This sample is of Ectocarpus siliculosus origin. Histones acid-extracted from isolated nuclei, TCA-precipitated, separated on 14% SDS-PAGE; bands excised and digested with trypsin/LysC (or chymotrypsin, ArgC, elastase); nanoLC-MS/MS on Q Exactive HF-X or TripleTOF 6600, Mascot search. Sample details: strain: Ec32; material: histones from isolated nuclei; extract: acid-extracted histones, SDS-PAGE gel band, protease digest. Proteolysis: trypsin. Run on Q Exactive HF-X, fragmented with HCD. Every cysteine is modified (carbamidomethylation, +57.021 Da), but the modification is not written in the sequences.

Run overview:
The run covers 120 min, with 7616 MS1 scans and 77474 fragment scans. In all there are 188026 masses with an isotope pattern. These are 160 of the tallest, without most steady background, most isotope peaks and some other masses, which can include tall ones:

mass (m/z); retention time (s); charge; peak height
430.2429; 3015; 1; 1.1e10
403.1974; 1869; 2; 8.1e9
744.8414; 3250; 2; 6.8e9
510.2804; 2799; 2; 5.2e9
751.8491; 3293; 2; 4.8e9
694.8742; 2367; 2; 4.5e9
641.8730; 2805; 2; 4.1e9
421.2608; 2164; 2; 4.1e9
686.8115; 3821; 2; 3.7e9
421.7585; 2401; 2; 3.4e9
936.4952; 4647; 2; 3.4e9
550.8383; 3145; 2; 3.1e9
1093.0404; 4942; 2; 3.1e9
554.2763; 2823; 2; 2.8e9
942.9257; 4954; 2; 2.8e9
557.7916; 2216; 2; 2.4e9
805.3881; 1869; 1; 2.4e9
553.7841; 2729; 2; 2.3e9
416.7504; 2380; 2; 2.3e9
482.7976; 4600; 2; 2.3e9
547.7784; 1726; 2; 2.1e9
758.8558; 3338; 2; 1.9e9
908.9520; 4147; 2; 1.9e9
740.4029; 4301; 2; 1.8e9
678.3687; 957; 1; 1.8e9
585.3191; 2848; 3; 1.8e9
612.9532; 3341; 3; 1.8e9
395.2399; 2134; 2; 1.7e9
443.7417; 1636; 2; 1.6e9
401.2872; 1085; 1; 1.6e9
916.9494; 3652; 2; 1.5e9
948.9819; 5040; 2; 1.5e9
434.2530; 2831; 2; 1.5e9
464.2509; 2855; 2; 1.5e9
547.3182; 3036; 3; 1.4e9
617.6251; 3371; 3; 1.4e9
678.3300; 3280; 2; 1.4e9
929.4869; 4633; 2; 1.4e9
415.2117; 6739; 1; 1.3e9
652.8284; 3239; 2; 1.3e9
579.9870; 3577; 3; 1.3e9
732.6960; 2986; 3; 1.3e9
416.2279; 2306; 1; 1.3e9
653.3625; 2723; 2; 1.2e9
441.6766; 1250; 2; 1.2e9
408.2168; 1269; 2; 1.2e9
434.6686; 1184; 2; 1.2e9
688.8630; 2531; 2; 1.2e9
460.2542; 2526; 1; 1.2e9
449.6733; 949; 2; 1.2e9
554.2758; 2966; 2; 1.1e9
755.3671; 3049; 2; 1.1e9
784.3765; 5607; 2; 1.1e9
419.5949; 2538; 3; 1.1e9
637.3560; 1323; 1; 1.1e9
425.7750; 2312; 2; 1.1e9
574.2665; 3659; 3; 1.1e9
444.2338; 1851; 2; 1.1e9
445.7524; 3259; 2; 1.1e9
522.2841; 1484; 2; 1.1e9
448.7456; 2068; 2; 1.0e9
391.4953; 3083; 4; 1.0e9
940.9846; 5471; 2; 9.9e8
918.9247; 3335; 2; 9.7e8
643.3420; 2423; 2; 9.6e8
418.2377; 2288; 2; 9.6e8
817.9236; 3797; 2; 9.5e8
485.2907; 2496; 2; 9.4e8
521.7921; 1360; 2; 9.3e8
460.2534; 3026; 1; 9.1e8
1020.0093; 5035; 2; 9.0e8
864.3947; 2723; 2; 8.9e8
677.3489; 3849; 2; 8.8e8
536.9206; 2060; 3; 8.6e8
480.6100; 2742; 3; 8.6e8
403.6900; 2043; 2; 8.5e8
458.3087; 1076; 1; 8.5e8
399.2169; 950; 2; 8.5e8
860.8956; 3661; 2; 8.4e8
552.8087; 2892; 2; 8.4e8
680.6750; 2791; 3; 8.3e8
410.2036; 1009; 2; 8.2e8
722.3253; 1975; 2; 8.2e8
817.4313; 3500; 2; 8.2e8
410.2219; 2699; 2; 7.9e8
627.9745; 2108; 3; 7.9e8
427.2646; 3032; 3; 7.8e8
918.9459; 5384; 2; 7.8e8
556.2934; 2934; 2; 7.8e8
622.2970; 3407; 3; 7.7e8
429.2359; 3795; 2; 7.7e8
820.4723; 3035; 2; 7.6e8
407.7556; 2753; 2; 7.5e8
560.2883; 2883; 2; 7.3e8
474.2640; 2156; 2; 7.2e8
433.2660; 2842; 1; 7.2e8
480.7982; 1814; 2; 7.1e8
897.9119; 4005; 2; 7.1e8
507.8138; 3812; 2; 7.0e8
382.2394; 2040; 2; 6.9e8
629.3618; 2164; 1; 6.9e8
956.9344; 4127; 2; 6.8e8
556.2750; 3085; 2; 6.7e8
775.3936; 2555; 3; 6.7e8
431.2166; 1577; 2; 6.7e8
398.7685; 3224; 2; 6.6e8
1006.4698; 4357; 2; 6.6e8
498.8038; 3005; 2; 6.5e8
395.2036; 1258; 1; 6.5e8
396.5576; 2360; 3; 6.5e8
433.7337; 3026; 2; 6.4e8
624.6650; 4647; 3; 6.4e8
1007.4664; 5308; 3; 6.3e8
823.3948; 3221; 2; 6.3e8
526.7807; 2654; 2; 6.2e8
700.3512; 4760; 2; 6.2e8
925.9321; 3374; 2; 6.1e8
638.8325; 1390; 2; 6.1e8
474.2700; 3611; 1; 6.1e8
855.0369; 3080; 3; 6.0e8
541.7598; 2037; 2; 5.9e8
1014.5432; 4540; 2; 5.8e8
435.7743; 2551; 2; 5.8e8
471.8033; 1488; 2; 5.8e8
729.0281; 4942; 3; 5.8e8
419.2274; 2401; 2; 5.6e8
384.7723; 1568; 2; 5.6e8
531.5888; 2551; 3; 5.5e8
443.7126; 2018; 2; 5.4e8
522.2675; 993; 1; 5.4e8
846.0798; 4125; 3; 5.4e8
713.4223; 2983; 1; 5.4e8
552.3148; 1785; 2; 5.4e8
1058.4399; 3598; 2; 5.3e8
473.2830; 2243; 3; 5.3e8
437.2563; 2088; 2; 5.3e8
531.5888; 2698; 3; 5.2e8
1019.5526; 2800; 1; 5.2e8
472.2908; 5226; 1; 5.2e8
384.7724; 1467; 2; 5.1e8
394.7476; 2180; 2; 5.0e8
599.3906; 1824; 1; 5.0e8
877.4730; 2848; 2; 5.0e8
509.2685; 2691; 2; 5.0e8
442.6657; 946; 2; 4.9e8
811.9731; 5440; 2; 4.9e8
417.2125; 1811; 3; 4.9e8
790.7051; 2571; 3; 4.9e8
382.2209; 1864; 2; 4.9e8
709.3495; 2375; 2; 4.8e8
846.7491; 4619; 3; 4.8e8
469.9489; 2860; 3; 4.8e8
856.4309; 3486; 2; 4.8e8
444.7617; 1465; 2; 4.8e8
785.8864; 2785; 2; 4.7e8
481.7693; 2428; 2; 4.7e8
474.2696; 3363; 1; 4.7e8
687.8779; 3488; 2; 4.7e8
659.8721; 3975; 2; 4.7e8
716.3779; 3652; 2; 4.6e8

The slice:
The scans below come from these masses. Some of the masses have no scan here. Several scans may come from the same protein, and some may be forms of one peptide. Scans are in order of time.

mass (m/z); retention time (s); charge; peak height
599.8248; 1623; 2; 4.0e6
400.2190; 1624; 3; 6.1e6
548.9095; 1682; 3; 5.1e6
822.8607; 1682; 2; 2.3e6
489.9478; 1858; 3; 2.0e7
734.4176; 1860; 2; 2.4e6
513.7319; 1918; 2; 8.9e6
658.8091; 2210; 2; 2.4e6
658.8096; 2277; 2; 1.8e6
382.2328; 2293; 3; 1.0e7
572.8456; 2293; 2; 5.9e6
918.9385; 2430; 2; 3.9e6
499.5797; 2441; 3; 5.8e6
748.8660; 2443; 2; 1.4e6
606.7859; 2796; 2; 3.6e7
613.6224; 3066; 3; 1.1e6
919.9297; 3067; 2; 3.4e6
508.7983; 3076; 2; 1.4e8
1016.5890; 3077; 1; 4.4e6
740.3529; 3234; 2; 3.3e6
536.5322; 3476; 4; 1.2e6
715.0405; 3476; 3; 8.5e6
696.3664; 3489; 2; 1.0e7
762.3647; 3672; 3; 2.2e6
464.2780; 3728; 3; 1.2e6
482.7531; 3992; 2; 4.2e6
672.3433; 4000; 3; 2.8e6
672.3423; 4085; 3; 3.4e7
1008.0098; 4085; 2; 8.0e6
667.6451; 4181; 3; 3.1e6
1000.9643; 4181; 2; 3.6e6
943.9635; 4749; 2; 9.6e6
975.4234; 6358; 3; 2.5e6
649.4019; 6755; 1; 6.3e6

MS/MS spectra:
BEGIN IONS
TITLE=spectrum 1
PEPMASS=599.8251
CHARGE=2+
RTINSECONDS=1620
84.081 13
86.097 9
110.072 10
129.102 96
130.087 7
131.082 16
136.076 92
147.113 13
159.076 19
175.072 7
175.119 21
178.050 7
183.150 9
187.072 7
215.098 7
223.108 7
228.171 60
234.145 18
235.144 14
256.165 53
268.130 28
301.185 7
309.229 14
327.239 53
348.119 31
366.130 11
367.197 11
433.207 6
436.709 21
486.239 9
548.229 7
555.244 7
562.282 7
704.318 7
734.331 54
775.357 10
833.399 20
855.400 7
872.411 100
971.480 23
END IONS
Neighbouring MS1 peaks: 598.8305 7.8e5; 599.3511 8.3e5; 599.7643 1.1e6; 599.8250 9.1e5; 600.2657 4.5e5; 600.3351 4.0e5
Ranking: {"VKVPAGVDDGNK": 0.99}
Source protein: Heat shock protein 40 (Hsp, D8LFN1)
Peaks accounted for: 84.08 is K-NH3 immonium | 129.10 is y1-H2O | 130.09 is y1-NH3 | 147.11 is y1 | 228.17 is b2 | 309.23 is b3-H2O | 327.24 is b3 | 433.21 is y4 | 436.71 is y9++ | 486.24 is y10++ | 548.23 is y5 | 555.24 is int(PAGVDD) | 704.32 is y7 | 775.36 is y8 | 872.41 is y9 | 971.48 is y10

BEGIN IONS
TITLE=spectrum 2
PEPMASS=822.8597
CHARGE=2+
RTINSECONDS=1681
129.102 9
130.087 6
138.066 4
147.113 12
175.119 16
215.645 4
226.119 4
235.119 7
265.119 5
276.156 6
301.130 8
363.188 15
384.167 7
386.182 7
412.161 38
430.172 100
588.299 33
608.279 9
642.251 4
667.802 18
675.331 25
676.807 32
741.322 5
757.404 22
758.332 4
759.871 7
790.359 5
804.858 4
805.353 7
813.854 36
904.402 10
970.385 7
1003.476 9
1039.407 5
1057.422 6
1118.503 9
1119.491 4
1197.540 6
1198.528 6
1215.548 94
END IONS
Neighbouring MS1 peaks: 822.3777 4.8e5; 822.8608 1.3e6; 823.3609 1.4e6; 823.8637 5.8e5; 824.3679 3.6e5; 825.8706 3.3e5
Ranking: {"EYHPDVNDSPGASEK": 0.99}
Source protein: Heat shock protein 40 (Hsp, D8LFN1)
Peaks accounted for: 129.10 is y1-H2O | 130.09 is y1-NH3 | 147.11 is y1 | 226.12 is int(PGA) | 235.12 is int(HP) | 265.12 is a2 | 276.16 is y2 | 301.13 is int(YH) | 363.19 is y3 | 412.16 is b3-H2O | 430.17 is b3 | 588.30 is y6 | 608.28 is y12++ | 642.25 is b5 | 667.80 is y13-H2O++ | 675.33 is y7 | 676.81 is y13++ | 741.32 is b6 | 790.36 is y8 | 813.85 is precursor-H2O++ | 904.40 is y9 | 970.39 is b8 | 1003.48 is y10 | 1039.41 is b9-H2O | 1057.42 is b9 | 1118.50 is y11 | 1197.54 is y12-H2O | 1198.53 is y12-NH3 | 1215.55 is y12

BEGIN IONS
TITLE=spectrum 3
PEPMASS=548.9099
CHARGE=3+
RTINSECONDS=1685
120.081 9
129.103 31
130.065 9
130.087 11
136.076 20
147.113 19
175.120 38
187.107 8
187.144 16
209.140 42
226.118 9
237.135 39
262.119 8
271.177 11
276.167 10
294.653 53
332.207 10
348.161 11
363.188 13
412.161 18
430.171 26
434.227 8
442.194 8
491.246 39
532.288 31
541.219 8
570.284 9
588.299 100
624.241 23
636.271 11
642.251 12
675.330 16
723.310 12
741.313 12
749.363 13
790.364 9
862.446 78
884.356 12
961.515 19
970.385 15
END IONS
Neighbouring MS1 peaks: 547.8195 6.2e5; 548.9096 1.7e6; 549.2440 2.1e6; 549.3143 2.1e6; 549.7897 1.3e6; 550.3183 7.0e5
Same neutral mass as scan 2, in a different charge state and at about the same time. Recurring here: scan 2's b5, b6, b8, y1, y3, y6, y7 and y8.
Ranking: {"EYHPDVNDSPGASEK": 0.99}
Source protein: Heat shock protein 40 (Hsp, D8LFN1)
Peaks accounted for: 129.10 is y1-H2O | 130.09 is y1-NH3 | 136.08 is Y immonium | 147.11 is y1 | 226.12 is int(PGA) | 294.65 is y6++ | 363.19 is y3 | 412.16 is b3-H2O | 430.17 is b3 | 434.23 is y4 | 442.19 is int(PGASE) | 491.25 is y5 | 570.28 is y6-H2O | 588.30 is y6 | 624.24 is b5-H2O | 642.25 is b5 | 675.33 is y7 | 723.31 is b6-H2O | 741.31 is b6 | 790.36 is y8 | 970.39 is b8

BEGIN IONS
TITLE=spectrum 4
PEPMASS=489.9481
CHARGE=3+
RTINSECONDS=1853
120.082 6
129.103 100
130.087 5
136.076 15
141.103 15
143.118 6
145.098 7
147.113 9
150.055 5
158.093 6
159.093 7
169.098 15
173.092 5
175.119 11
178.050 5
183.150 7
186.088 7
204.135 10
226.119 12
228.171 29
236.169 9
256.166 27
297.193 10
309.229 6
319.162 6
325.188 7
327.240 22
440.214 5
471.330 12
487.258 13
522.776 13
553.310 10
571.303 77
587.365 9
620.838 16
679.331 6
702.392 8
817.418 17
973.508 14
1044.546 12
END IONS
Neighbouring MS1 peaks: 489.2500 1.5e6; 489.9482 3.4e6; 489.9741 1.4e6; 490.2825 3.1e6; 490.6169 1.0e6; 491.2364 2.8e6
Against scan 1, the neutral mass is about 269.19 Da heavier. The peaks in common include that scan's b2 and b3. Shifted by that mass, divided by the ion's charge: that scan's y4 to 702.39 (y6 here), y5 to 817.42 (y7 here), y7 to 973.51 (y9 here), y8 to 1044.55 (y10 here), y9++ to 571.30 (y11++ here).
Ranking: {"VKVPAGVDDGNKLR": 0.99}
Source protein: Heat shock protein 40 (Hsp, D8LFN1)
Peaks accounted for: 141.10 is int(PA-CO) | 158.09 is y1-NH3 | 169.10 is int(PA) | 175.12 is y1 | 204.14 is b4-NH3++ | 226.12 is int(PAG) | 228.17 is b2 | 309.23 is b3-H2O | 325.19 is int(VPAG) | 327.24 is b3 | 440.21 is int(PAGVD) | 487.26 is y9++ | 522.78 is y10++ | 571.30 is y11++ | 587.37 is y5 | 620.84 is y12++ | 702.39 is y6 | 817.42 is y7 | 973.51 is y9 | 1044.55 is y10

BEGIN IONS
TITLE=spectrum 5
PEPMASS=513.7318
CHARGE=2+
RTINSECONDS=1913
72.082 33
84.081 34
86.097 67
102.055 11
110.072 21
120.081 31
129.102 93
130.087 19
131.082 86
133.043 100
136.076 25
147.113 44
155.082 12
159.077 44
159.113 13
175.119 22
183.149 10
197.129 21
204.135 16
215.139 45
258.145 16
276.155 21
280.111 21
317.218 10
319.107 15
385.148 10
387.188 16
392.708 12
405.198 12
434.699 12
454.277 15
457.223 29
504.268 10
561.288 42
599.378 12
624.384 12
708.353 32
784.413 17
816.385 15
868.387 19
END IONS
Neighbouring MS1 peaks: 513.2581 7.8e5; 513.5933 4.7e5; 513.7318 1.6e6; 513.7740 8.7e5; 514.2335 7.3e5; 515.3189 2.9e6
Ranking: {"SACFGVEEK": 0.99}
Source protein: Heat shock protein 40 (Hsp, D8LFN1)
Peaks accounted for: 72.08 is V immonium | 84.08 is K-NH3 immonium | 102.06 is E immonium | 120.08 is F immonium | 129.10 is y1-H2O | 130.09 is y1-NH3 | 131.08 is a2 | 133.04 is C(cam) immonium | 147.11 is y1 | 159.08 is b2 | 258.15 is y2-H2O | 276.16 is y2 | 319.11 is b3 | 387.19 is y3-H2O | 405.20 is y3 | 434.70 is y7++ | 504.27 is y4 | 561.29 is y5 | 708.35 is y6 | 868.39 is y7
Probably co-isolated: EICAVHIGK, charge 2, m/z 513.77; its peaks: 204.14 is y2 | 317.22 is y3 | 454.28 is y4 | 624.38 is y6 | 784.41 is y7

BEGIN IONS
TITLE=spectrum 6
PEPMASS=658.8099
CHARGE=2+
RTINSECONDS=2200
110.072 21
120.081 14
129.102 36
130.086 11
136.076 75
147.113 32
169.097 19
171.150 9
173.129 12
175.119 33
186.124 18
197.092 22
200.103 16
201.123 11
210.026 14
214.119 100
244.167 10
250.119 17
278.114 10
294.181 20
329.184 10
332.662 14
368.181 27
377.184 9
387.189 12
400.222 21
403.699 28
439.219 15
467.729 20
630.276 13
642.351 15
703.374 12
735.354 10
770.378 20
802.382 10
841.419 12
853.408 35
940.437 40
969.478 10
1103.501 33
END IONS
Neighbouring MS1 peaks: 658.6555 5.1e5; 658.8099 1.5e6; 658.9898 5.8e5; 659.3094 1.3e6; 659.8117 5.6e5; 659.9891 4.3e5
Ranking: {"VNYSGTNTAN(deam)FK": 0.50, "VNYSGTN(deam)TANFK": 0.35}
Source protein: Photosystem I reaction center subunit IV (psaE, D1J723)
Peaks accounted for (best match): 120.08 is F immonium | 129.10 is y1-H2O | 130.09 is y1-NH3 | 136.08 is Y immonium | 147.11 is y1 | 186.12 is a2 | 197.09 is b2-NH3 | 214.12 is b2 | 250.12 is int(NY-CO) | 278.11 is int(NY) | 294.18 is y2 | 377.18 is b3 | 853.41 is y8 | 940.44 is y9 | 1103.50 is y10

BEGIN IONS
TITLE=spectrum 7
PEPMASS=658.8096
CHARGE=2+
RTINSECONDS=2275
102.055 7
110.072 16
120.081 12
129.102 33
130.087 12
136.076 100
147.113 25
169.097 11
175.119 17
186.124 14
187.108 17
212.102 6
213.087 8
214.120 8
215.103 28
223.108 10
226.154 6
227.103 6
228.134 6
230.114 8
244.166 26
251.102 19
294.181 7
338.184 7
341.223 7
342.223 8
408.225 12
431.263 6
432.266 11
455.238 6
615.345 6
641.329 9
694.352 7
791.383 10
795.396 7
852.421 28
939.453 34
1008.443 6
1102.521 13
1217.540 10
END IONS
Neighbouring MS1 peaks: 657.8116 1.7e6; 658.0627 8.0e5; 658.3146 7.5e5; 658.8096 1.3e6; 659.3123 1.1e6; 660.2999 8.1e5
Ranking: {"VN(deam)YSGTNTANFK": 0.99}
Source protein: Photosystem I reaction center subunit IV (psaE, D1J723)
Peaks accounted for: 120.08 is F immonium | 129.10 is y1-H2O | 130.09 is y1-NH3 | 136.08 is Y immonium | 147.11 is y1 | 187.11 is a2 | 215.10 is b2 | 223.11 is int(YS-CO) | 251.10 is int(YS) | 294.18 is y2 | 408.23 is y3 | 694.35 is y6 | 795.40 is y7 | 852.42 is y8 | 939.45 is y9 | 1102.52 is y10 | 1217.54 is y11

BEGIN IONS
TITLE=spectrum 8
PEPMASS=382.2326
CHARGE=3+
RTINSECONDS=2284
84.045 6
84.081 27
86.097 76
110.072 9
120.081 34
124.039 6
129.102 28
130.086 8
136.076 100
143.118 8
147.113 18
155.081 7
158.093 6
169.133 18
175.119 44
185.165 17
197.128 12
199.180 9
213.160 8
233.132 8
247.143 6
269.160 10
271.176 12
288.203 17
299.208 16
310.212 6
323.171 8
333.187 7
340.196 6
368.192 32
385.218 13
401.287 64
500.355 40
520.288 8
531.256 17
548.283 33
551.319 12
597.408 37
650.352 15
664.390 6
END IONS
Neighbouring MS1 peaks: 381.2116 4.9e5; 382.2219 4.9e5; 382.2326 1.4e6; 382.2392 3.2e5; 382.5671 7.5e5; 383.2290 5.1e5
Ranking: {"KAANYPVLIR": 0.99}
Source protein: Photosystem I reaction center subunit IV (psaE, D1J723)
Peaks accounted for: 84.08 is K-NH3 immonium | 86.10 is L/I immonium | 136.08 is Y immonium | 158.09 is y1-NH3 | 169.13 is int(PV-CO) | 175.12 is y1 | 185.17 is int(VL-CO) | 197.13 is int(PV) | 213.16 is int(VL) | 271.18 is b3 | 288.20 is y2 | 299.21 is y5++ | 310.21 is int(PVL) | 323.17 is b6++ | 368.19 is b4-NH3 | 385.22 is b4 | 401.29 is y3 | 500.36 is y4 | 520.29 is a5 | 531.26 is b5-NH3 | 548.28 is b5 | 597.41 is y5

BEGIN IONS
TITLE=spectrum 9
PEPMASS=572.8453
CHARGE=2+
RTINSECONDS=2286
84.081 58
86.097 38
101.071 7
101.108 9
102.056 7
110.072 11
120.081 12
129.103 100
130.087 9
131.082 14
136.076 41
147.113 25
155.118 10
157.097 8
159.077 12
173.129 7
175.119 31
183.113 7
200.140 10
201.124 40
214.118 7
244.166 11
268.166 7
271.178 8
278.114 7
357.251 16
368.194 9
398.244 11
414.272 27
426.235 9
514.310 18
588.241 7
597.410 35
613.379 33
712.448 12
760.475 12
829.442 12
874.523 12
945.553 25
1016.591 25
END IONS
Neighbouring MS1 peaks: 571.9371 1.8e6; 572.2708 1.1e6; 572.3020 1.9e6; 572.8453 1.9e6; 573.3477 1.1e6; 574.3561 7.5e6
The same neutral mass as scan 8, at another charge and at about the same time. Recurring here: scan 8's b3, y1 and y5.
Ranking: {"KAANYPVLIR": 0.99}
Source protein: Photosystem I reaction center subunit IV (psaE, D1J723)
Peaks accounted for: 84.08 is K-NH3 immonium | 86.10 is L/I immonium | 101.11 is a1 | 136.08 is Y immonium | 175.12 is y1 | 183.11 is b2-NH3 | 200.14 is b2 | 271.18 is b3 | 368.19 is b4-NH3 | 597.41 is y5 | 760.48 is y6 | 874.52 is y7 | 945.55 is y8 | 1016.59 is y9

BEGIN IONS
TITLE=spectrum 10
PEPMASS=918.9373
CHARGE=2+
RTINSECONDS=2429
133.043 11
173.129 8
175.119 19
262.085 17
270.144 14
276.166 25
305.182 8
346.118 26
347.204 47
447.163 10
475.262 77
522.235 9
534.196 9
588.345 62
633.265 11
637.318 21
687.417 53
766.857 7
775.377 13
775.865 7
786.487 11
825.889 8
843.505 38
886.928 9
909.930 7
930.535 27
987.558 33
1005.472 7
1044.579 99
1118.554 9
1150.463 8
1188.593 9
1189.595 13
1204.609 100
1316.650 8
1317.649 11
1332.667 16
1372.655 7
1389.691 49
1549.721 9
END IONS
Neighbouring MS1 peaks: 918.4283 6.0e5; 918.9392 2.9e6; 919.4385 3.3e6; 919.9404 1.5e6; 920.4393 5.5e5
Ranking: {"VSTCGQCGGSGVVIQATR": 0.99}
Source protein: Heat shock protein 40 (Hsp, D8LFN1)
Peaks accounted for: 133.04 is C(cam) immonium | 175.12 is y1 | 262.09 is int(TC) | 270.14 is b3-H2O | 276.17 is y2 | 346.12 is int(CGQ) | 347.20 is y3 | 447.16 is int(TCGQ) | 475.26 is y4 | 588.35 is y5 | 633.27 is b6 | 687.42 is y6 | 766.86 is y15-NH3++ | 786.49 is y7 | 825.89 is y16++ | 843.51 is y8 | 909.93 is precursor-H2O++ | 930.54 is y9 | 987.56 is y10 | 1044.58 is y11 | 1150.46 is b12 | 1204.61 is y12 | 1332.67 is y13 | 1372.66 is y14-NH3 | 1389.69 is y14 | 1549.72 is y15

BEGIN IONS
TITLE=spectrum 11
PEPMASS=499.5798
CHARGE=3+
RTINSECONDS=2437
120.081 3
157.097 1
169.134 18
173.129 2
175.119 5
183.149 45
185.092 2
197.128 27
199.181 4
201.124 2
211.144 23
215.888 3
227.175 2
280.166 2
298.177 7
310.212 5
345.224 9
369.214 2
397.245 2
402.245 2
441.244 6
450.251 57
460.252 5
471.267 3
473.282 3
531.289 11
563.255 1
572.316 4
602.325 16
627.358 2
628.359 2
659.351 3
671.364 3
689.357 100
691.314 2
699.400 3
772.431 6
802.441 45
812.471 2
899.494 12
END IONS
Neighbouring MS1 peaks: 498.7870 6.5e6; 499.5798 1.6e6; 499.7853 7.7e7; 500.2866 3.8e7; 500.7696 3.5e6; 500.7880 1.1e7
Ranking: {"QRYDQFGEAGIGR": 0.90}
Source protein: Heat shock protein 40 (Hsp, D8LFN1)
Peaks accounted for: 120.08 is F immonium | 175.12 is y1 | 345.22 is y3 | 402.25 is y4 | 473.28 is y5 | 563.26 is b4 | 602.33 is y6 | 659.35 is y7 | 691.31 is b5
Probably co-isolated: VPISAADVAR, charge 2, m/z 499.78; its peaks: 197.13 is b2 | 310.21 is b3 | 397.25 is b4 | 460.25 is y4 | 531.29 is y5 | 689.36 is y7 | 802.44 is y8 | 899.49 is y9

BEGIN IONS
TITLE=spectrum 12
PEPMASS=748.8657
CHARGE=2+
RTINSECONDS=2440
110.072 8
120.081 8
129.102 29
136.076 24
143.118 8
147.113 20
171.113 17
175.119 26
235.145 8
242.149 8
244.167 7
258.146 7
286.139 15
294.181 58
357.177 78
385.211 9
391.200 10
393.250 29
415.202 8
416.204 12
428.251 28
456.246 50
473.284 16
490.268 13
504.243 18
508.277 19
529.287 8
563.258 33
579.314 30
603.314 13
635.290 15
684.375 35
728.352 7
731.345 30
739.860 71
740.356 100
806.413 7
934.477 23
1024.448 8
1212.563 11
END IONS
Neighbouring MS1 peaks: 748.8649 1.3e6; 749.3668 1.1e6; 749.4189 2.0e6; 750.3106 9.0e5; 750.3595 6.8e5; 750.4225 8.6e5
Same neutral mass as scan 11, in a different charge state and at about the same time. Recurring here: scan 11's b4, y1 and y5.
Ranking: {"QRYDQFGEAGIGR": 0.90}
Source protein: Heat shock protein 40 (Hsp, D8LFN1)
Peaks accounted for: 120.08 is F immonium | 136.08 is Y immonium | 175.12 is y1 | 242.15 is int(AGI) | 473.28 is y5 | 563.26 is b4 | 739.86 is precursor-H2O++ | 740.36 is precursor-NH3++ | 806.41 is y8 | 934.48 is y9 | 1024.45 is b8 | 1212.56 is y11

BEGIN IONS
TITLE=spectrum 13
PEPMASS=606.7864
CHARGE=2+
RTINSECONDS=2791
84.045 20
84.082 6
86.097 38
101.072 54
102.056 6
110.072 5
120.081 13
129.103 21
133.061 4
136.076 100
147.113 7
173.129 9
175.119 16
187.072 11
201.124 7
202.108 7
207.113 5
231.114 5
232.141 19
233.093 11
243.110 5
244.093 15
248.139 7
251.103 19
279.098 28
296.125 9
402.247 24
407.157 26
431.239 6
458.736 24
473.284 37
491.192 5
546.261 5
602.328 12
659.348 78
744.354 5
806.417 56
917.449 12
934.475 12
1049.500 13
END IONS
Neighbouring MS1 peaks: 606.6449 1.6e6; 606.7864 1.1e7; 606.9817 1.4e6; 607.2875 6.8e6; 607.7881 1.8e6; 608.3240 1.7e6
Against scan 12, the neutral mass is about 284.16 Da lighter. Recurring here: scan 12's y1, y5, y8 and y9. Shifted by that mass: scan 12's b4 to 279.10 (b2 here).
Ranking: {"YDQFGEAGIGR": 0.99}
Source protein: Heat shock protein 40 (Hsp, D8LFN1)
Peaks accounted for: 84.05 is E-H2O immonium | 86.10 is L/I immonium | 101.07 is Q immonium | 102.06 is E immonium | 120.08 is F immonium | 136.08 is Y immonium | 175.12 is y1 | 187.07 is int(GE) | 232.14 is y2 | 244.09 is int(DQ) | 251.10 is a2 | 279.10 is b2 | 402.25 is y4 | 407.16 is b3 | 458.74 is y9-H2O++ | 473.28 is y5 | 602.33 is y6 | 659.35 is y7 | 806.42 is y8 | 917.45 is y9-NH3 | 934.48 is y9 | 1049.50 is y10

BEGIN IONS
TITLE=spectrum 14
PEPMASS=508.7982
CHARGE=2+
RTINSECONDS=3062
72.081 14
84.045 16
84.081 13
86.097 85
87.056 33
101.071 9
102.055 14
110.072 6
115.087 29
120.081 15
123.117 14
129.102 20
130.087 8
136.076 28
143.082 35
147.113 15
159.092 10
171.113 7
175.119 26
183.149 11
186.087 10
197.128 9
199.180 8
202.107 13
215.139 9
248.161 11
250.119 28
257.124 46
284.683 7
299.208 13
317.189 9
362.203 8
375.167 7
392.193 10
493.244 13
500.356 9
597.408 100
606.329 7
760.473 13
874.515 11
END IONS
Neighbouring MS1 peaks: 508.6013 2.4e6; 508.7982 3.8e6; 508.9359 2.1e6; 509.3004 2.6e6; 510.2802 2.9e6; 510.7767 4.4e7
Compared with scan 8, this peptide measures about 128.09 Da lighter. Recurring here: that scan's y1, y4, y5 and y5++. Moved by the same mass: that scan's b3 to 143.08 (b2 here), b4 to 257.12 (b3 here).
Ranking: {"AANYPVLIR": 0.99}
Source protein: Photosystem I reaction center subunit IV (psaE, D1J723)
Peaks accounted for: 72.08 is V immonium | 86.10 is L/I immonium | 87.06 is N immonium | 115.09 is a2 | 136.08 is Y immonium | 143.08 is b2 | 175.12 is y1 | 186.09 is int(AN) | 197.13 is int(PV) | 257.12 is b3 | 299.21 is y5++ | 375.17 is int(NYP) | 500.36 is y4 | 597.41 is y5 | 760.47 is y6 | 874.52 is y7

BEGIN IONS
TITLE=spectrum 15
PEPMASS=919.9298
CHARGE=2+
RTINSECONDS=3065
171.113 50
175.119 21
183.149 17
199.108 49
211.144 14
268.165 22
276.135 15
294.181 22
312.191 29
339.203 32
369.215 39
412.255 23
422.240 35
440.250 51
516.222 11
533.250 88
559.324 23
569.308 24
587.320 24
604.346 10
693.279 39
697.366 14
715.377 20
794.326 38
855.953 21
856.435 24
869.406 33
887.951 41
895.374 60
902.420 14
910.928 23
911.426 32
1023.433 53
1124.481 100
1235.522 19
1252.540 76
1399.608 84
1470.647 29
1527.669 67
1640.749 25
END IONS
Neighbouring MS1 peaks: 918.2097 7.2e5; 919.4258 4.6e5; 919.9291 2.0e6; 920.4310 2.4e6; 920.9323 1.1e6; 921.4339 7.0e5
Ranking: {"TPLGAFQTQTTCPTCR": 0.99}
Source protein: Heat shock protein 40 (Hsp, D8LFN1)
Peaks accounted for: 171.11 is a2 | 175.12 is y1 | 183.15 is int(PL-CO) | 199.11 is b2 | 211.14 is int(PL) | 268.17 is int(PLG) | 276.14 is int(FQ) | 294.18 is b3-H2O | 312.19 is b3 | 339.20 is int(PLGA) | 369.22 is b4 | 412.26 is a5 | 422.24 is b5-H2O | 440.25 is b5 | 516.22 is y4-NH3 | 533.25 is y4 | 559.32 is a6 | 569.31 is b6-H2O | 587.32 is b6 | 693.28 is y5 | 697.37 is b7-H2O | 715.38 is b7 | 794.33 is y6 | 869.41 is y15++ | 895.37 is y7 | 910.93 is precursor-H2O++ | 911.43 is precursor-H2O++ M+1 | 1023.43 is y8 | 1124.48 is y9 | 1235.52 is y10-NH3 | 1252.54 is y10 | 1399.61 is y11 | 1470.65 is y12 | 1527.67 is y13 | 1640.75 is y14

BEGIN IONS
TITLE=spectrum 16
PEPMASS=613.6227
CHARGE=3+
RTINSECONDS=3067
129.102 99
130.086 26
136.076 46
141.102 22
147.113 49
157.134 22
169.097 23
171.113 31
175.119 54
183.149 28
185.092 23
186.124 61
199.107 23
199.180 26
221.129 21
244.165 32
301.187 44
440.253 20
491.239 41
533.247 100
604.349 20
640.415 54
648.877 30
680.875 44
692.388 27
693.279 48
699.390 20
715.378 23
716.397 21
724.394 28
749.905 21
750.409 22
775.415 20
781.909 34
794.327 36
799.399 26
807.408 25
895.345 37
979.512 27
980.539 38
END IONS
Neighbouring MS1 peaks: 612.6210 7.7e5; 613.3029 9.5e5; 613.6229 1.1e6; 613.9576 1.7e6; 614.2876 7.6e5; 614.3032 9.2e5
Same neutral mass as scan 15, in a different charge state and at about the same time. The peaks in common include that scan's b2, b5, b7, y1, y4, y5 and y6.
Ranking: {"TPLGAFQTQTTCPTCR": 0.90}
Source protein: Heat shock protein 40 (Hsp, D8LFN1)
Peaks accounted for: 171.11 is a2 | 175.12 is y1 | 199.11 is b2 | 440.25 is b5 | 533.25 is y4 | 693.28 is y5 | 715.38 is b7 | 794.33 is y6 | 799.40 is b8-NH3

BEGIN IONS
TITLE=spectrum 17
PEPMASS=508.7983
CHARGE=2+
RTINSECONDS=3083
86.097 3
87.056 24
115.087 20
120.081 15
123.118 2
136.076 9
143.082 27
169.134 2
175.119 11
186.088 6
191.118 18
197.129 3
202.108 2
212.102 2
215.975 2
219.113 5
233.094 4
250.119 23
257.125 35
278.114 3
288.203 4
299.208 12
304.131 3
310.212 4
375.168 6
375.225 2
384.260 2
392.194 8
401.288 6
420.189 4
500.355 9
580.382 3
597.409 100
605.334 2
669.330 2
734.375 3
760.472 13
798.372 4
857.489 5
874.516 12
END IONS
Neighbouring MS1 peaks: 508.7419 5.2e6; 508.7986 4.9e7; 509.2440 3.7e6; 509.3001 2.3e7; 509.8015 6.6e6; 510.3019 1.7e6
Same precursor as scan 14 and at about the same time. Shared peaks include scan 14's b2, b3, y1, y4, y5, y5++, y6 and y7.
Ranking: {"AANYPVLIR": 0.99}
Source protein: Photosystem I reaction center subunit IV (psaE, D1J723)
Peaks accounted for: 86.10 is L/I immonium | 87.06 is N immonium | 115.09 is a2 | 136.08 is Y immonium | 143.08 is b2 | 169.13 is int(PV-CO) | 175.12 is y1 | 186.09 is int(AN) | 197.13 is int(PV) | 250.12 is int(NY-CO) | 257.13 is b3 | 278.11 is int(NY) | 288.20 is y2 | 299.21 is y5++ | 310.21 is int(PVL) | 375.17 is int(NYP) | 384.26 is y3-NH3 | 392.19 is a4 | 401.29 is y3 | 420.19 is b4 | 500.36 is y4 | 580.38 is y5-NH3 | 597.41 is y5 | 760.47 is y6 | 857.49 is y7-NH3 | 874.52 is y7

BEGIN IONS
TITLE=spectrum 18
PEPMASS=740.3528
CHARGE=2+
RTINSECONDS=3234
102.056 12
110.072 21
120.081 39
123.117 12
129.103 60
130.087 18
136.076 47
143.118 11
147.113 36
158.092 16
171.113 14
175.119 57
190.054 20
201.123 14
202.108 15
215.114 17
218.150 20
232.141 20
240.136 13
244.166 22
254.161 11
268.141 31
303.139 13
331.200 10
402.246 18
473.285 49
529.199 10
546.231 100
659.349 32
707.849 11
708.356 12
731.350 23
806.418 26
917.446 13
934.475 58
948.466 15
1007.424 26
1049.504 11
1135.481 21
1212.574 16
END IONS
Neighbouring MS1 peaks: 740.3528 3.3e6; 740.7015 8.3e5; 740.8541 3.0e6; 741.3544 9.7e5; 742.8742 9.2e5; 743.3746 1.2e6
Against scan 12, this peptide measures about 17.03 Da lighter. Recurring here: that scan's y1, y5, y8, y9 and y11. Moved by the same mass: that scan's b4 to 546.23, b8 to 1007.42.
Ranking: {"(pyro)-QRYDQFGEAGIGR": 0.99}
Source protein: Heat shock protein 40 (Hsp, D8LFN1)
Peaks accounted for: 102.06 is E immonium | 120.08 is F immonium | 136.08 is Y immonium | 143.12 is int(GI-CO) | 158.09 is y1-NH3 | 171.11 is int(GI) | 175.12 is y1 | 215.11 is y2-NH3 | 232.14 is y2 | 268.14 is b2 | 402.25 is y4 | 473.29 is y5 | 546.23 is b4 | 659.35 is y7 | 731.35 is precursor-H2O++ | 806.42 is y8 | 917.45 is y9-NH3 | 934.48 is y9 | 1007.42 is b8 | 1049.50 is y10 | 1135.48 is b10 | 1212.57 is y11

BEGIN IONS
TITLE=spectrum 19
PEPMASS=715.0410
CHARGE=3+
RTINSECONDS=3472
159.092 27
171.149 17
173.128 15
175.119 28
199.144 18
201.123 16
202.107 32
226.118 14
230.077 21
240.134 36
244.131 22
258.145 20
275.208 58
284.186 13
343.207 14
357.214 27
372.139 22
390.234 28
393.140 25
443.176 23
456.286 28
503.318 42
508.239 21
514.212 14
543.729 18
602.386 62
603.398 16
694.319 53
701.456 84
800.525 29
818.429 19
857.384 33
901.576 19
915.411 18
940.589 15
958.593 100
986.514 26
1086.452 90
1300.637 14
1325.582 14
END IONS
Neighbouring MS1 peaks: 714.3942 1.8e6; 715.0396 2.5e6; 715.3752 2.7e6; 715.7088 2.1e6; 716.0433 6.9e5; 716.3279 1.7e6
Ranking: {"KESYWYNDVGTVVVIDKK": 0.99}
Source protein: Photosystem I reaction center subunit IV (psaE, D1J723)
Peaks accounted for: 159.09 is W immonium | 171.15 is int(VV-CO) | 173.13 is int(TV-CO) | 199.14 is int(VV) | 201.12 is int(TV) | 230.08 is int(ND) | 240.13 is b2-H2O | 244.13 is int(DK) | 258.15 is b2 | 275.21 is y2 | 357.21 is int(IDK) | 390.23 is y3 | 393.14 is int(YND) | 503.32 is y4 | 508.24 is b4 | 543.73 is b8++ | 602.39 is y5 | 694.32 is b5 | 701.46 is y6 | 800.53 is y7 | 857.38 is b6 | 901.58 is y8 | 940.59 is y9-H2O | 958.59 is y9 | 1086.45 is b8 | 1325.58 is b11-H2O

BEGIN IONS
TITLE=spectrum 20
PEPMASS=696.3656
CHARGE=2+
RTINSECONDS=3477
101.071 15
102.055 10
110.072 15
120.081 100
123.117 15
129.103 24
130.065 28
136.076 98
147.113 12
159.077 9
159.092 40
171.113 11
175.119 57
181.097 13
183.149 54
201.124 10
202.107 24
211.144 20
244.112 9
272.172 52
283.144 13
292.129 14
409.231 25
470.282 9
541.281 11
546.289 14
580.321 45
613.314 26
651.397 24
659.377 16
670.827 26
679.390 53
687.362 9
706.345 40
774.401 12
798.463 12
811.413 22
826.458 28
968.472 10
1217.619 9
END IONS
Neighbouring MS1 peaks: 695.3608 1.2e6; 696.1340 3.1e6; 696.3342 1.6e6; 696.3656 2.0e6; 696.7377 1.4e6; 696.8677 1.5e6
Ranking: not identified

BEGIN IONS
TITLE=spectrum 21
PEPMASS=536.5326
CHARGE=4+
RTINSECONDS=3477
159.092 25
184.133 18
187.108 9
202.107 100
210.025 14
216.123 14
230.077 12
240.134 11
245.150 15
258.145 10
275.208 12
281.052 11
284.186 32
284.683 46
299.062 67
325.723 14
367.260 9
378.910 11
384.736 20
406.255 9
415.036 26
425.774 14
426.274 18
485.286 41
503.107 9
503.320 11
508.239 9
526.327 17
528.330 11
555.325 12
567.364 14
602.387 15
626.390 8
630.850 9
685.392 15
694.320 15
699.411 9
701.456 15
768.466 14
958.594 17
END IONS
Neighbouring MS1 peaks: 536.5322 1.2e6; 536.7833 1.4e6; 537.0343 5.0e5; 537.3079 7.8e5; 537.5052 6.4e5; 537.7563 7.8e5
The same neutral mass as scan 19, in a different charge state and at about the same time. Recurring here: scan 19's b2, b4, b5, y2, y4, y5, y6 and y9.
Ranking: {"KESYWYNDVGTVVVIDKK": 0.90}
Source protein: Photosystem I reaction center subunit IV (psaE, D1J723)
Peaks accounted for: 159.09 is W immonium | 187.11 is y3-NH3++ | 240.13 is b2-H2O | 258.15 is b2 | 275.21 is y2 | 503.32 is y4 | 508.24 is b4 | 602.39 is y5 | 694.32 is b5 | 701.46 is y6 | 958.59 is y9

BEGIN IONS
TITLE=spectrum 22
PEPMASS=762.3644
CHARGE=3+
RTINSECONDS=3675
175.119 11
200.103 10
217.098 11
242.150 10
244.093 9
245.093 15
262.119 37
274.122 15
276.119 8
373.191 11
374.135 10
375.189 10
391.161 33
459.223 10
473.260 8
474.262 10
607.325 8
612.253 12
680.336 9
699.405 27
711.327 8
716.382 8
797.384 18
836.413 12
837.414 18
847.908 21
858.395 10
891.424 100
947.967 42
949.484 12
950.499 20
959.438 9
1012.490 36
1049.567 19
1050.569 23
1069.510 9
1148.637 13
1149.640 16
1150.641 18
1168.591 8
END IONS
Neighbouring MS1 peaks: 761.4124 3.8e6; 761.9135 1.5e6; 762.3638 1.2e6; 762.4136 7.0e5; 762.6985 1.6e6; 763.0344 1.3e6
Ranking: {"FNEISTAYSVLNDDEQRQR": 0.99}
Source protein: Heat shock protein 40 (Hsp, D8LFN1)
Peaks accounted for: 175.12 is y1 | 244.09 is int(NE) | 245.09 is b2-NH3 | 262.12 is b2 | 374.14 is b3-NH3 | 391.16 is b3 | 680.34 is y11++ | 716.38 is y5 | 797.38 is y13++ | 847.91 is y14++ | 891.42 is y15++ | 947.97 is y16++ | 1012.49 is y17++ | 1069.51 is y18++

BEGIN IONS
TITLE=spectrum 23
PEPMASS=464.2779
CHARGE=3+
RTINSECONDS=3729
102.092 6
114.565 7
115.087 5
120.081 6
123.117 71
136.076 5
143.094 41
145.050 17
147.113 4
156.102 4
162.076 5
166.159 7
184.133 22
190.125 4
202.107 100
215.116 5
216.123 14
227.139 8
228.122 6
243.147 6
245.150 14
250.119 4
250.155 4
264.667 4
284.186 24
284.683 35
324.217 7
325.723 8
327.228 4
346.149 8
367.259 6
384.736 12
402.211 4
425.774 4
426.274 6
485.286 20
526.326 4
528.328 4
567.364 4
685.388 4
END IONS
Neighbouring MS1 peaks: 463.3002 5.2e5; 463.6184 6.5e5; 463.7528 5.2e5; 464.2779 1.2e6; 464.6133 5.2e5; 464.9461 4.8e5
Ranking: {"AANYPVLIRFVK": 0.50}
Source protein: Photosystem I reaction center subunit IV (psaE, D1J723), if the peptide is right
Peaks accounted for: 115.09 is a2 | 120.08 is F immonium | 136.08 is Y immonium | 147.11 is y1

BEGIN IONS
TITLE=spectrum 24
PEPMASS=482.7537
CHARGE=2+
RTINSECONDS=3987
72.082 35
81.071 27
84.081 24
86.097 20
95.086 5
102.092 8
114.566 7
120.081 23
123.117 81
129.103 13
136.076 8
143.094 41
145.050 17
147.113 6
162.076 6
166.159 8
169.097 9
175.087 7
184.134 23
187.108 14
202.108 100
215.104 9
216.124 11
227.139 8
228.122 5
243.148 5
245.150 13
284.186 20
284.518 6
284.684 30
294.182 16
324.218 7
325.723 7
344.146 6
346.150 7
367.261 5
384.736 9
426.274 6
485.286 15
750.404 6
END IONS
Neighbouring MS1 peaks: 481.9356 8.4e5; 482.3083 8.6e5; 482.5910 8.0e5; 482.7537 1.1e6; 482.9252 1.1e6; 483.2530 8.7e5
Ranking: {"VDLDLDFK": 0.90}
Source protein: Heat shock protein 40 (Hsp, D8LFN1)
Peaks accounted for: 72.08 is V immonium | 84.08 is K-NH3 immonium | 86.10 is L/I immonium | 120.08 is F immonium | 129.10 is y1-H2O | 147.11 is y1 | 187.11 is a2 | 215.10 is b2 | 294.18 is y2 | 750.40 is y6

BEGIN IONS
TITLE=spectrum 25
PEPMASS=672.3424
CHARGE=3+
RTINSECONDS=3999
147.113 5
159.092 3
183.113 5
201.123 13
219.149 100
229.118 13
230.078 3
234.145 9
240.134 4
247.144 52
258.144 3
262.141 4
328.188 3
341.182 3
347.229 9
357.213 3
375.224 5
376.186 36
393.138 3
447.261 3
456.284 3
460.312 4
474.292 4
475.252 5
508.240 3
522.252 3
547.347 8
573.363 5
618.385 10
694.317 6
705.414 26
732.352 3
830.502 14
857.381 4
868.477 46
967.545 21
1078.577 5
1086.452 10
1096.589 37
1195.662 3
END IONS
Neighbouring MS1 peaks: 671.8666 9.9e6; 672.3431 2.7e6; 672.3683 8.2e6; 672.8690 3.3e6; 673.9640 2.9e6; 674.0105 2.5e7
Relative to scan 19, this peptide measures about 128.10 Da lighter. The peaks in common include scan 19's b2, b4, b5, b6 and b8. Moved by the same mass: scan 19's y2 to 147.11 (y1 here), y3 to 262.14 (y2 here), y4 to 375.22 (y3 here), y5 to 474.29 (y4 here), y6 to 573.36 (y5 here).
Ranking: {"KESYWYNDVGTVVVIDK": 0.90}
Source protein: Photosystem I reaction center subunit IV (psaE, D1J723)
Peaks accounted for: 147.11 is y1 | 159.09 is W immonium | 240.13 is b2-H2O | 258.14 is b2 | 262.14 is y2 | 357.21 is y3-H2O | 375.22 is y3 | 456.28 is y4-H2O | 474.29 is y4 | 508.24 is b4 | 573.36 is y5 | 694.32 is b5 | 830.50 is y8 | 857.38 is b6 | 1086.45 is b8
Probably co-isolated: FVEVYSASLLSK, charge 2, m/z 671.87; its peaks: 234.15 is y2 | 247.14 is b2 | 347.23 is y3 | 376.19 is b3 | 460.31 is y4 | 475.25 is b4 | 547.35 is y5 | 618.39 is y6 | 705.41 is y7 | 868.48 is y8 | 967.55 is y9 | 1096.59 is y10 | 1195.66 is y11

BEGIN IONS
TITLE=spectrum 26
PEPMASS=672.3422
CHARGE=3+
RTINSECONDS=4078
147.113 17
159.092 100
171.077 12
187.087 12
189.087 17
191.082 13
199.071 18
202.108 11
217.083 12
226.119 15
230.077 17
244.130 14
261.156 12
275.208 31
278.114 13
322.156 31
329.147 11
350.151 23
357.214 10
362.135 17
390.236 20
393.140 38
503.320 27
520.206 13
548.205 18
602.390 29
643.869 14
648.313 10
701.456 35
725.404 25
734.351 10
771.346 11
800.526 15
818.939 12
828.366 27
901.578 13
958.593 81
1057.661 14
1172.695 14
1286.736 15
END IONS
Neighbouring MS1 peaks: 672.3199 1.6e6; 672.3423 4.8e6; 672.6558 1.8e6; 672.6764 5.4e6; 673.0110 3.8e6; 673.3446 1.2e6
Compared with scan 19, the neutral mass is about 128.10 Da lighter. Shared peaks include that scan's y2, y3, y4, y5, y6, y7, y8 and y9.
Ranking: {"ESYWYNDVGTVVVIDKK": 0.99}
Source protein: Photosystem I reaction center subunit IV (psaE, D1J723)
Peaks accounted for: 147.11 is y1 | 159.09 is W immonium | 189.09 is a2 | 199.07 is b2-H2O | 217.08 is b2 | 230.08 is int(ND) | 244.13 is int(DK) | 275.21 is y2 | 278.11 is int(YN) | 322.16 is int(YW-CO) | 329.15 is int(NDV) | 350.15 is int(YW) | 357.21 is int(IDK) | 362.14 is b3-H2O | 390.24 is y3 | 393.14 is int(YND) | 503.32 is y4 | 602.39 is y5 | 643.87 is y12++ | 701.46 is y6 | 725.40 is y13++ | 800.53 is y7 | 901.58 is y8 | 958.59 is y9 | 1057.66 is y10 | 1172.70 is y11 | 1286.74 is y12

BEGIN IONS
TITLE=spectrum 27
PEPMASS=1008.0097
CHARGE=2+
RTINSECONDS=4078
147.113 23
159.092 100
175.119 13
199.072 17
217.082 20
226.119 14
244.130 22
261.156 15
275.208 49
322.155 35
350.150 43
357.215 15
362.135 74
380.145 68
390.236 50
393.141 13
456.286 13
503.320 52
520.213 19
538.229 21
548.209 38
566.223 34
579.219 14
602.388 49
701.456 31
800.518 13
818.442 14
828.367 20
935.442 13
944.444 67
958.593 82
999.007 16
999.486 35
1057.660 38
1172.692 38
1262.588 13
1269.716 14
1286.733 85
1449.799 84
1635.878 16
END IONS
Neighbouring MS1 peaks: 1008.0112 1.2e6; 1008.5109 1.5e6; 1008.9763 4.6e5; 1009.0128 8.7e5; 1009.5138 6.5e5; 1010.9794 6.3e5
The same neutral mass as scan 26, at another charge and at about the same time. Recurring here: that scan's y4, y5, y6, y7, y9, y10, y11 and y12.
Ranking: {"ESYWYNDVGTVVVIDKK": 0.99}
Source protein: Photosystem I reaction center subunit IV (psaE, D1J723)
Peaks accounted for: 147.11 is y1 | 159.09 is W immonium | 199.07 is b2-H2O | 217.08 is b2 | 244.13 is int(DK) | 275.21 is y2 | 322.16 is int(YW-CO) | 350.15 is int(YW) | 357.22 is int(IDK) | 362.14 is b3-H2O | 380.15 is b3 | 390.24 is y3 | 393.14 is int(YND) | 456.29 is int(VIDK) | 503.32 is y4 | 538.23 is a4 | 548.21 is b4-H2O | 566.22 is b4 | 579.22 is int(WYND) | 602.39 is y5 | 701.46 is y6 | 800.52 is y7 | 818.44 is y14++ | 958.59 is y9 | 999.01 is precursor-H2O++ | 1057.66 is y10 | 1172.69 is y11 | 1269.72 is y12-NH3 | 1286.73 is y12 | 1449.80 is y13 | 1635.88 is y14

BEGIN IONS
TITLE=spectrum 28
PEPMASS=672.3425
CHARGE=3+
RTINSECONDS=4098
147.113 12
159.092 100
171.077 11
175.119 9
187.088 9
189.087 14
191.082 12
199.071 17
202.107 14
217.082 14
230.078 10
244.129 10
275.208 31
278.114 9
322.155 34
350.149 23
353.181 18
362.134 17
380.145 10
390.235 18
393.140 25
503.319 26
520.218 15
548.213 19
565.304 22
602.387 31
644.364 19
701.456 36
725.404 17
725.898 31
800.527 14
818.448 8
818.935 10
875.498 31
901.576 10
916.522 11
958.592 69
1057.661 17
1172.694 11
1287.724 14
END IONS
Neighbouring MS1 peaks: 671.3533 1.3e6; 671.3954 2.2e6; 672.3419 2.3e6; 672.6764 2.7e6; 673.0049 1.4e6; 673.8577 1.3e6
Same neutral mass as scan 27, in a different charge state and at about the same time. Recurring here: that scan's y4, y5, y6, y7, y9, y10, y11 and y14++.
Ranking: {"ESYWYNDVGTVVVIDKK": 0.99}
Source protein: Photosystem I reaction center subunit IV (psaE, D1J723)
Peaks accounted for: 147.11 is y1 | 159.09 is W immonium | 189.09 is a2 | 199.07 is b2-H2O | 217.08 is b2 | 230.08 is int(ND) | 244.13 is int(DK) | 275.21 is y2 | 278.11 is int(YN) | 322.16 is int(YW-CO) | 350.15 is int(YW) | 362.13 is b3-H2O | 380.15 is b3 | 390.24 is y3 | 393.14 is int(YND) | 503.32 is y4 | 548.21 is b4-H2O | 602.39 is y5 | 701.46 is y6 | 725.40 is y13++ | 800.53 is y7 | 818.45 is y14++ | 901.58 is y8 | 958.59 is y9 | 1057.66 is y10 | 1172.69 is y11

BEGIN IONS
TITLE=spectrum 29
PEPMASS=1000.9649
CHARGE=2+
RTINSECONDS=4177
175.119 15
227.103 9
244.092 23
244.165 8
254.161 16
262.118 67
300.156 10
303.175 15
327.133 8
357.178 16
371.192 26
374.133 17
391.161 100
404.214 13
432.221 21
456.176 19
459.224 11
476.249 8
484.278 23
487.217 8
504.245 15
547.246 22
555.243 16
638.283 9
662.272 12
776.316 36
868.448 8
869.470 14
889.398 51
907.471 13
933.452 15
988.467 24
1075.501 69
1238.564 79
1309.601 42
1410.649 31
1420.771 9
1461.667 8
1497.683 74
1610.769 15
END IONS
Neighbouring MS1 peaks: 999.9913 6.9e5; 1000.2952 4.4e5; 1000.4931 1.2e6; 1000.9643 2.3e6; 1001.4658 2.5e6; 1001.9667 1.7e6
Relative to scan 22, this peptide measures about 284.16 Da lighter. The peaks in common include that scan's b2, b3 and y1. Moved by the same mass: scan 22's y5 to 432.22 (y3 here).
Ranking: {"FNEISTAYSVLNDDEQR": 0.99}
Source protein: Heat shock protein 40 (Hsp, D8LFN1)
Peaks accounted for: 175.12 is y1 | 244.09 is int(NE) | 262.12 is b2 | 303.18 is y2 | 357.18 is int(NEI) | 374.13 is b3-NH3 | 391.16 is b3 | 432.22 is y3 | 476.25 is a4 | 487.22 is b4-NH3 | 504.25 is b4 | 547.25 is y4 | 662.27 is y5 | 776.32 is y6 | 889.40 is y7 | 988.47 is y8 | 1075.50 is y9 | 1238.56 is y10 | 1309.60 is y11 | 1410.65 is y12 | 1497.68 is y13 | 1610.77 is y14

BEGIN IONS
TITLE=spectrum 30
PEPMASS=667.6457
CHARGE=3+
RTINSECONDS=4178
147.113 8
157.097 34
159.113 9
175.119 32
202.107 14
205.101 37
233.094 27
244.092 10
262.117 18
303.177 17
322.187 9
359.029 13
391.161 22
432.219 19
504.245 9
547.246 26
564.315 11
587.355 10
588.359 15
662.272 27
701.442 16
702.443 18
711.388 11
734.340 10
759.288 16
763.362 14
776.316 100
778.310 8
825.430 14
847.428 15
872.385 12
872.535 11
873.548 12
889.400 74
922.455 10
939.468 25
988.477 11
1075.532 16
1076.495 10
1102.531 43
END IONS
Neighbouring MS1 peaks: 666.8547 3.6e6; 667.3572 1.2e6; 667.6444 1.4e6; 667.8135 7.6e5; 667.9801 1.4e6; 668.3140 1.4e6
The same neutral mass as scan 29, in a different charge state and at about the same time. Shared peaks include scan 29's y1, y2, y3, y4, y5, y6, y7 and y8.
Ranking: {"FNEISTAYSVLNDDEQR": 0.99}
Source protein: Heat shock protein 40 (Hsp, D8LFN1)
Peaks accounted for: 175.12 is y1 | 244.09 is int(NE) | 262.12 is b2 | 303.18 is y2 | 391.16 is b3 | 432.22 is y3 | 504.25 is b4 | 547.25 is y4 | 662.27 is y5 | 759.29 is y6-NH3 | 763.36 is b7 | 776.32 is y6 | 889.40 is y7 | 988.48 is y8
Probably co-isolated: TMYNNFEIFR, charge 2, m/z 667.81; its peaks: 233.09 is b2 | 322.19 is y2 | 564.32 is y4 | 825.43 is y6 | 939.47 is y7 | 1102.53 is y8

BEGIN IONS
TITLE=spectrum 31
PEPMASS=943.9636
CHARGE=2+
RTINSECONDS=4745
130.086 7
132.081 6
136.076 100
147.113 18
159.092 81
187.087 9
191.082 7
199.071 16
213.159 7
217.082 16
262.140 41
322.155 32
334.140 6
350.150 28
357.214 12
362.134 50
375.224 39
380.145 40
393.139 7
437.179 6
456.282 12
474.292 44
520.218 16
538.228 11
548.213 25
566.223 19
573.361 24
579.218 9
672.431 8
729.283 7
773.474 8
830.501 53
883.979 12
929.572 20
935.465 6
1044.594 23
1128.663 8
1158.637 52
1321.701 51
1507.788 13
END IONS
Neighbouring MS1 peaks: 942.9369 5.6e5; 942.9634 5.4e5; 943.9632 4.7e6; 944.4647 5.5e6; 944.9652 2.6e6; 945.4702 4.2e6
Compared with scan 26, this peptide measures about 128.09 Da lighter. Shared peaks include scan 26's b2 and y1. Shifted by that mass: scan 26's y3 to 262.14 (y2 here), y4 to 375.22 (y3 here), y5 to 474.29 (y4 here), y6 to 573.36 (y5 here), y7 to 672.43 (y6 here).
Ranking: {"ESYWYNDVGTVVVIDK": 0.99}
Source protein: Photosystem I reaction center subunit IV (psaE, D1J723)
Peaks accounted for: 130.09 is y1-NH3 | 136.08 is Y immonium | 147.11 is y1 | 159.09 is W immonium | 199.07 is b2-H2O | 213.16 is int(VI) | 217.08 is b2 | 262.14 is y2 | 322.16 is int(YW-CO) | 350.15 is int(YW) | 357.21 is y3-H2O | 362.13 is b3-H2O | 375.22 is y3 | 380.15 is b3 | 393.14 is int(YND) | 437.18 is int(SYW) | 456.28 is y4-H2O | 474.29 is y4 | 538.23 is a4 | 548.21 is b4-H2O | 566.22 is b4 | 573.36 is y5 | 579.22 is int(WYND) | 672.43 is y6 | 729.28 is b5 | 773.47 is y7 | 830.50 is y8 | 929.57 is y9 | 1044.59 is y10 | 1158.64 is y11 | 1321.70 is y12 | 1507.79 is y13

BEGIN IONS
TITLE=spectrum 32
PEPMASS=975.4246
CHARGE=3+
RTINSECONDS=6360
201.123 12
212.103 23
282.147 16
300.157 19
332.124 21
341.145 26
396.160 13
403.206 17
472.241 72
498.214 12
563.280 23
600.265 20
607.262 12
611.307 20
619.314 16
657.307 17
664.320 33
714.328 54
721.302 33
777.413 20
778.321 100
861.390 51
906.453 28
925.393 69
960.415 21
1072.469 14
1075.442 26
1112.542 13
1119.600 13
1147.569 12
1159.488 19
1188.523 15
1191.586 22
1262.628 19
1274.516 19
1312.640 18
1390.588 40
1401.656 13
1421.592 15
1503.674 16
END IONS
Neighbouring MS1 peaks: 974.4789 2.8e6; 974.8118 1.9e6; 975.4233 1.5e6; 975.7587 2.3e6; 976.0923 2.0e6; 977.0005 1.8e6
Ranking: {"GGGGGGAGFDQVDLSDIFDSFFGGGGM(ox)GGGGR": 0.90}
Source protein: Heat shock protein 40 (Hsp, D8LFN1)
Peaks accounted for: 201.12 is int(LS) | 396.16 is b7-H2O | 403.21 is y5 | 607.26 is y7 | 657.31 is y9-CH4SO | 714.33 is y10-CH4SO | 721.30 is y9 | 778.32 is y10 | 861.39 is y11-CH4SO | 925.39 is y11 | 960.42 is b12 | 1072.47 is y12 | 1075.44 is b13 | 1159.49 is y13 | 1188.52 is b14 | 1274.52 is y14 | 1390.59 is b16 | 1421.59 is y15 | 1503.67 is b17

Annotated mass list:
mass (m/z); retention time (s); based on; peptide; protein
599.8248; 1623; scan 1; VKVPAGVDDGNK; Hsp
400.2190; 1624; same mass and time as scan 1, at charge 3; VKVPAGVDDGNK; Hsp
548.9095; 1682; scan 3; EYHPDVNDSPGASEK; Hsp
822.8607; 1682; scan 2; EYHPDVNDSPGASEK; Hsp
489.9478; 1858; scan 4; VKVPAGVDDGNKLR; Hsp
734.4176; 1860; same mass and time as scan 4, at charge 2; VKVPAGVDDGNKLR; Hsp
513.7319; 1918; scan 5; SACFGVEEK; Hsp
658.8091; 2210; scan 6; VNYSGTNTAN(deam)FK (site uncertain); psaE
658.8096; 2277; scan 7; VN(deam)YSGTNTANFK; psaE
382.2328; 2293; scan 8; KAANYPVLIR; psaE
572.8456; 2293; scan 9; KAANYPVLIR; psaE
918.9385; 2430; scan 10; VSTCGQCGGSGVVIQATR; Hsp
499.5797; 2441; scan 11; QRYDQFGEAGIGR; Hsp
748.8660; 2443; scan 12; QRYDQFGEAGIGR; Hsp
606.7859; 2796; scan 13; YDQFGEAGIGR; Hsp
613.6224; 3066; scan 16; TPLGAFQTQTTCPTCR; Hsp
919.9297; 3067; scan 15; TPLGAFQTQTTCPTCR; Hsp
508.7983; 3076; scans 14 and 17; AANYPVLIR; psaE
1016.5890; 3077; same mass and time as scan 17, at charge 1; AANYPVLIR; psaE
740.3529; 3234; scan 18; (pyro)-QRYDQFGEAGIGR; Hsp
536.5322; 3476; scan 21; KESYWYNDVGTVVVIDKK; psaE
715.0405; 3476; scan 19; KESYWYNDVGTVVVIDKK; psaE
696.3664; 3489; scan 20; unassigned; -
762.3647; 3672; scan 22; FNEISTAYSVLNDDEQRQR; Hsp
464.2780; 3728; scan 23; AANYPVLIRFVK (uncertain); psaE, if the peptide is right
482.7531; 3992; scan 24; VDLDLDFK; Hsp
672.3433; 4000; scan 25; KESYWYNDVGTVVVIDK; psaE
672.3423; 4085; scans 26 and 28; ESYWYNDVGTVVVIDKK; psaE
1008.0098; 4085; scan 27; ESYWYNDVGTVVVIDKK; psaE
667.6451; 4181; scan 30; FNEISTAYSVLNDDEQR; Hsp
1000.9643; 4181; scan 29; FNEISTAYSVLNDDEQR; Hsp
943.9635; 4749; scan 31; ESYWYNDVGTVVVIDK; psaE
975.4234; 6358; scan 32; GGGGGGAGFDQVDLSDIFDSFFGGGGM(ox)GGGGR; Hsp
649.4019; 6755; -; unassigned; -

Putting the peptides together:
- Scans 1, 2, 3, 4, 5, 10, 11, 12, 13, 15, 16, 18, 22, 24, 29, 30 and 32: 12 peptides of Heat shock protein 40 (Hsp, D8LFN1). These scans cover residues 131-207, 223-239, 262-295 and 322-335 of its 480 residues.
- Scans 6, 7, 8, 9, 14, 17, 19, 21, 25, 26, 27, 28 and 31: 7 peptides of Photosystem I reaction center subunit IV (psaE, D1J723). These scans cover residues 13-39 and 43-54 of its 61 residues. Scan 23 may belong here too.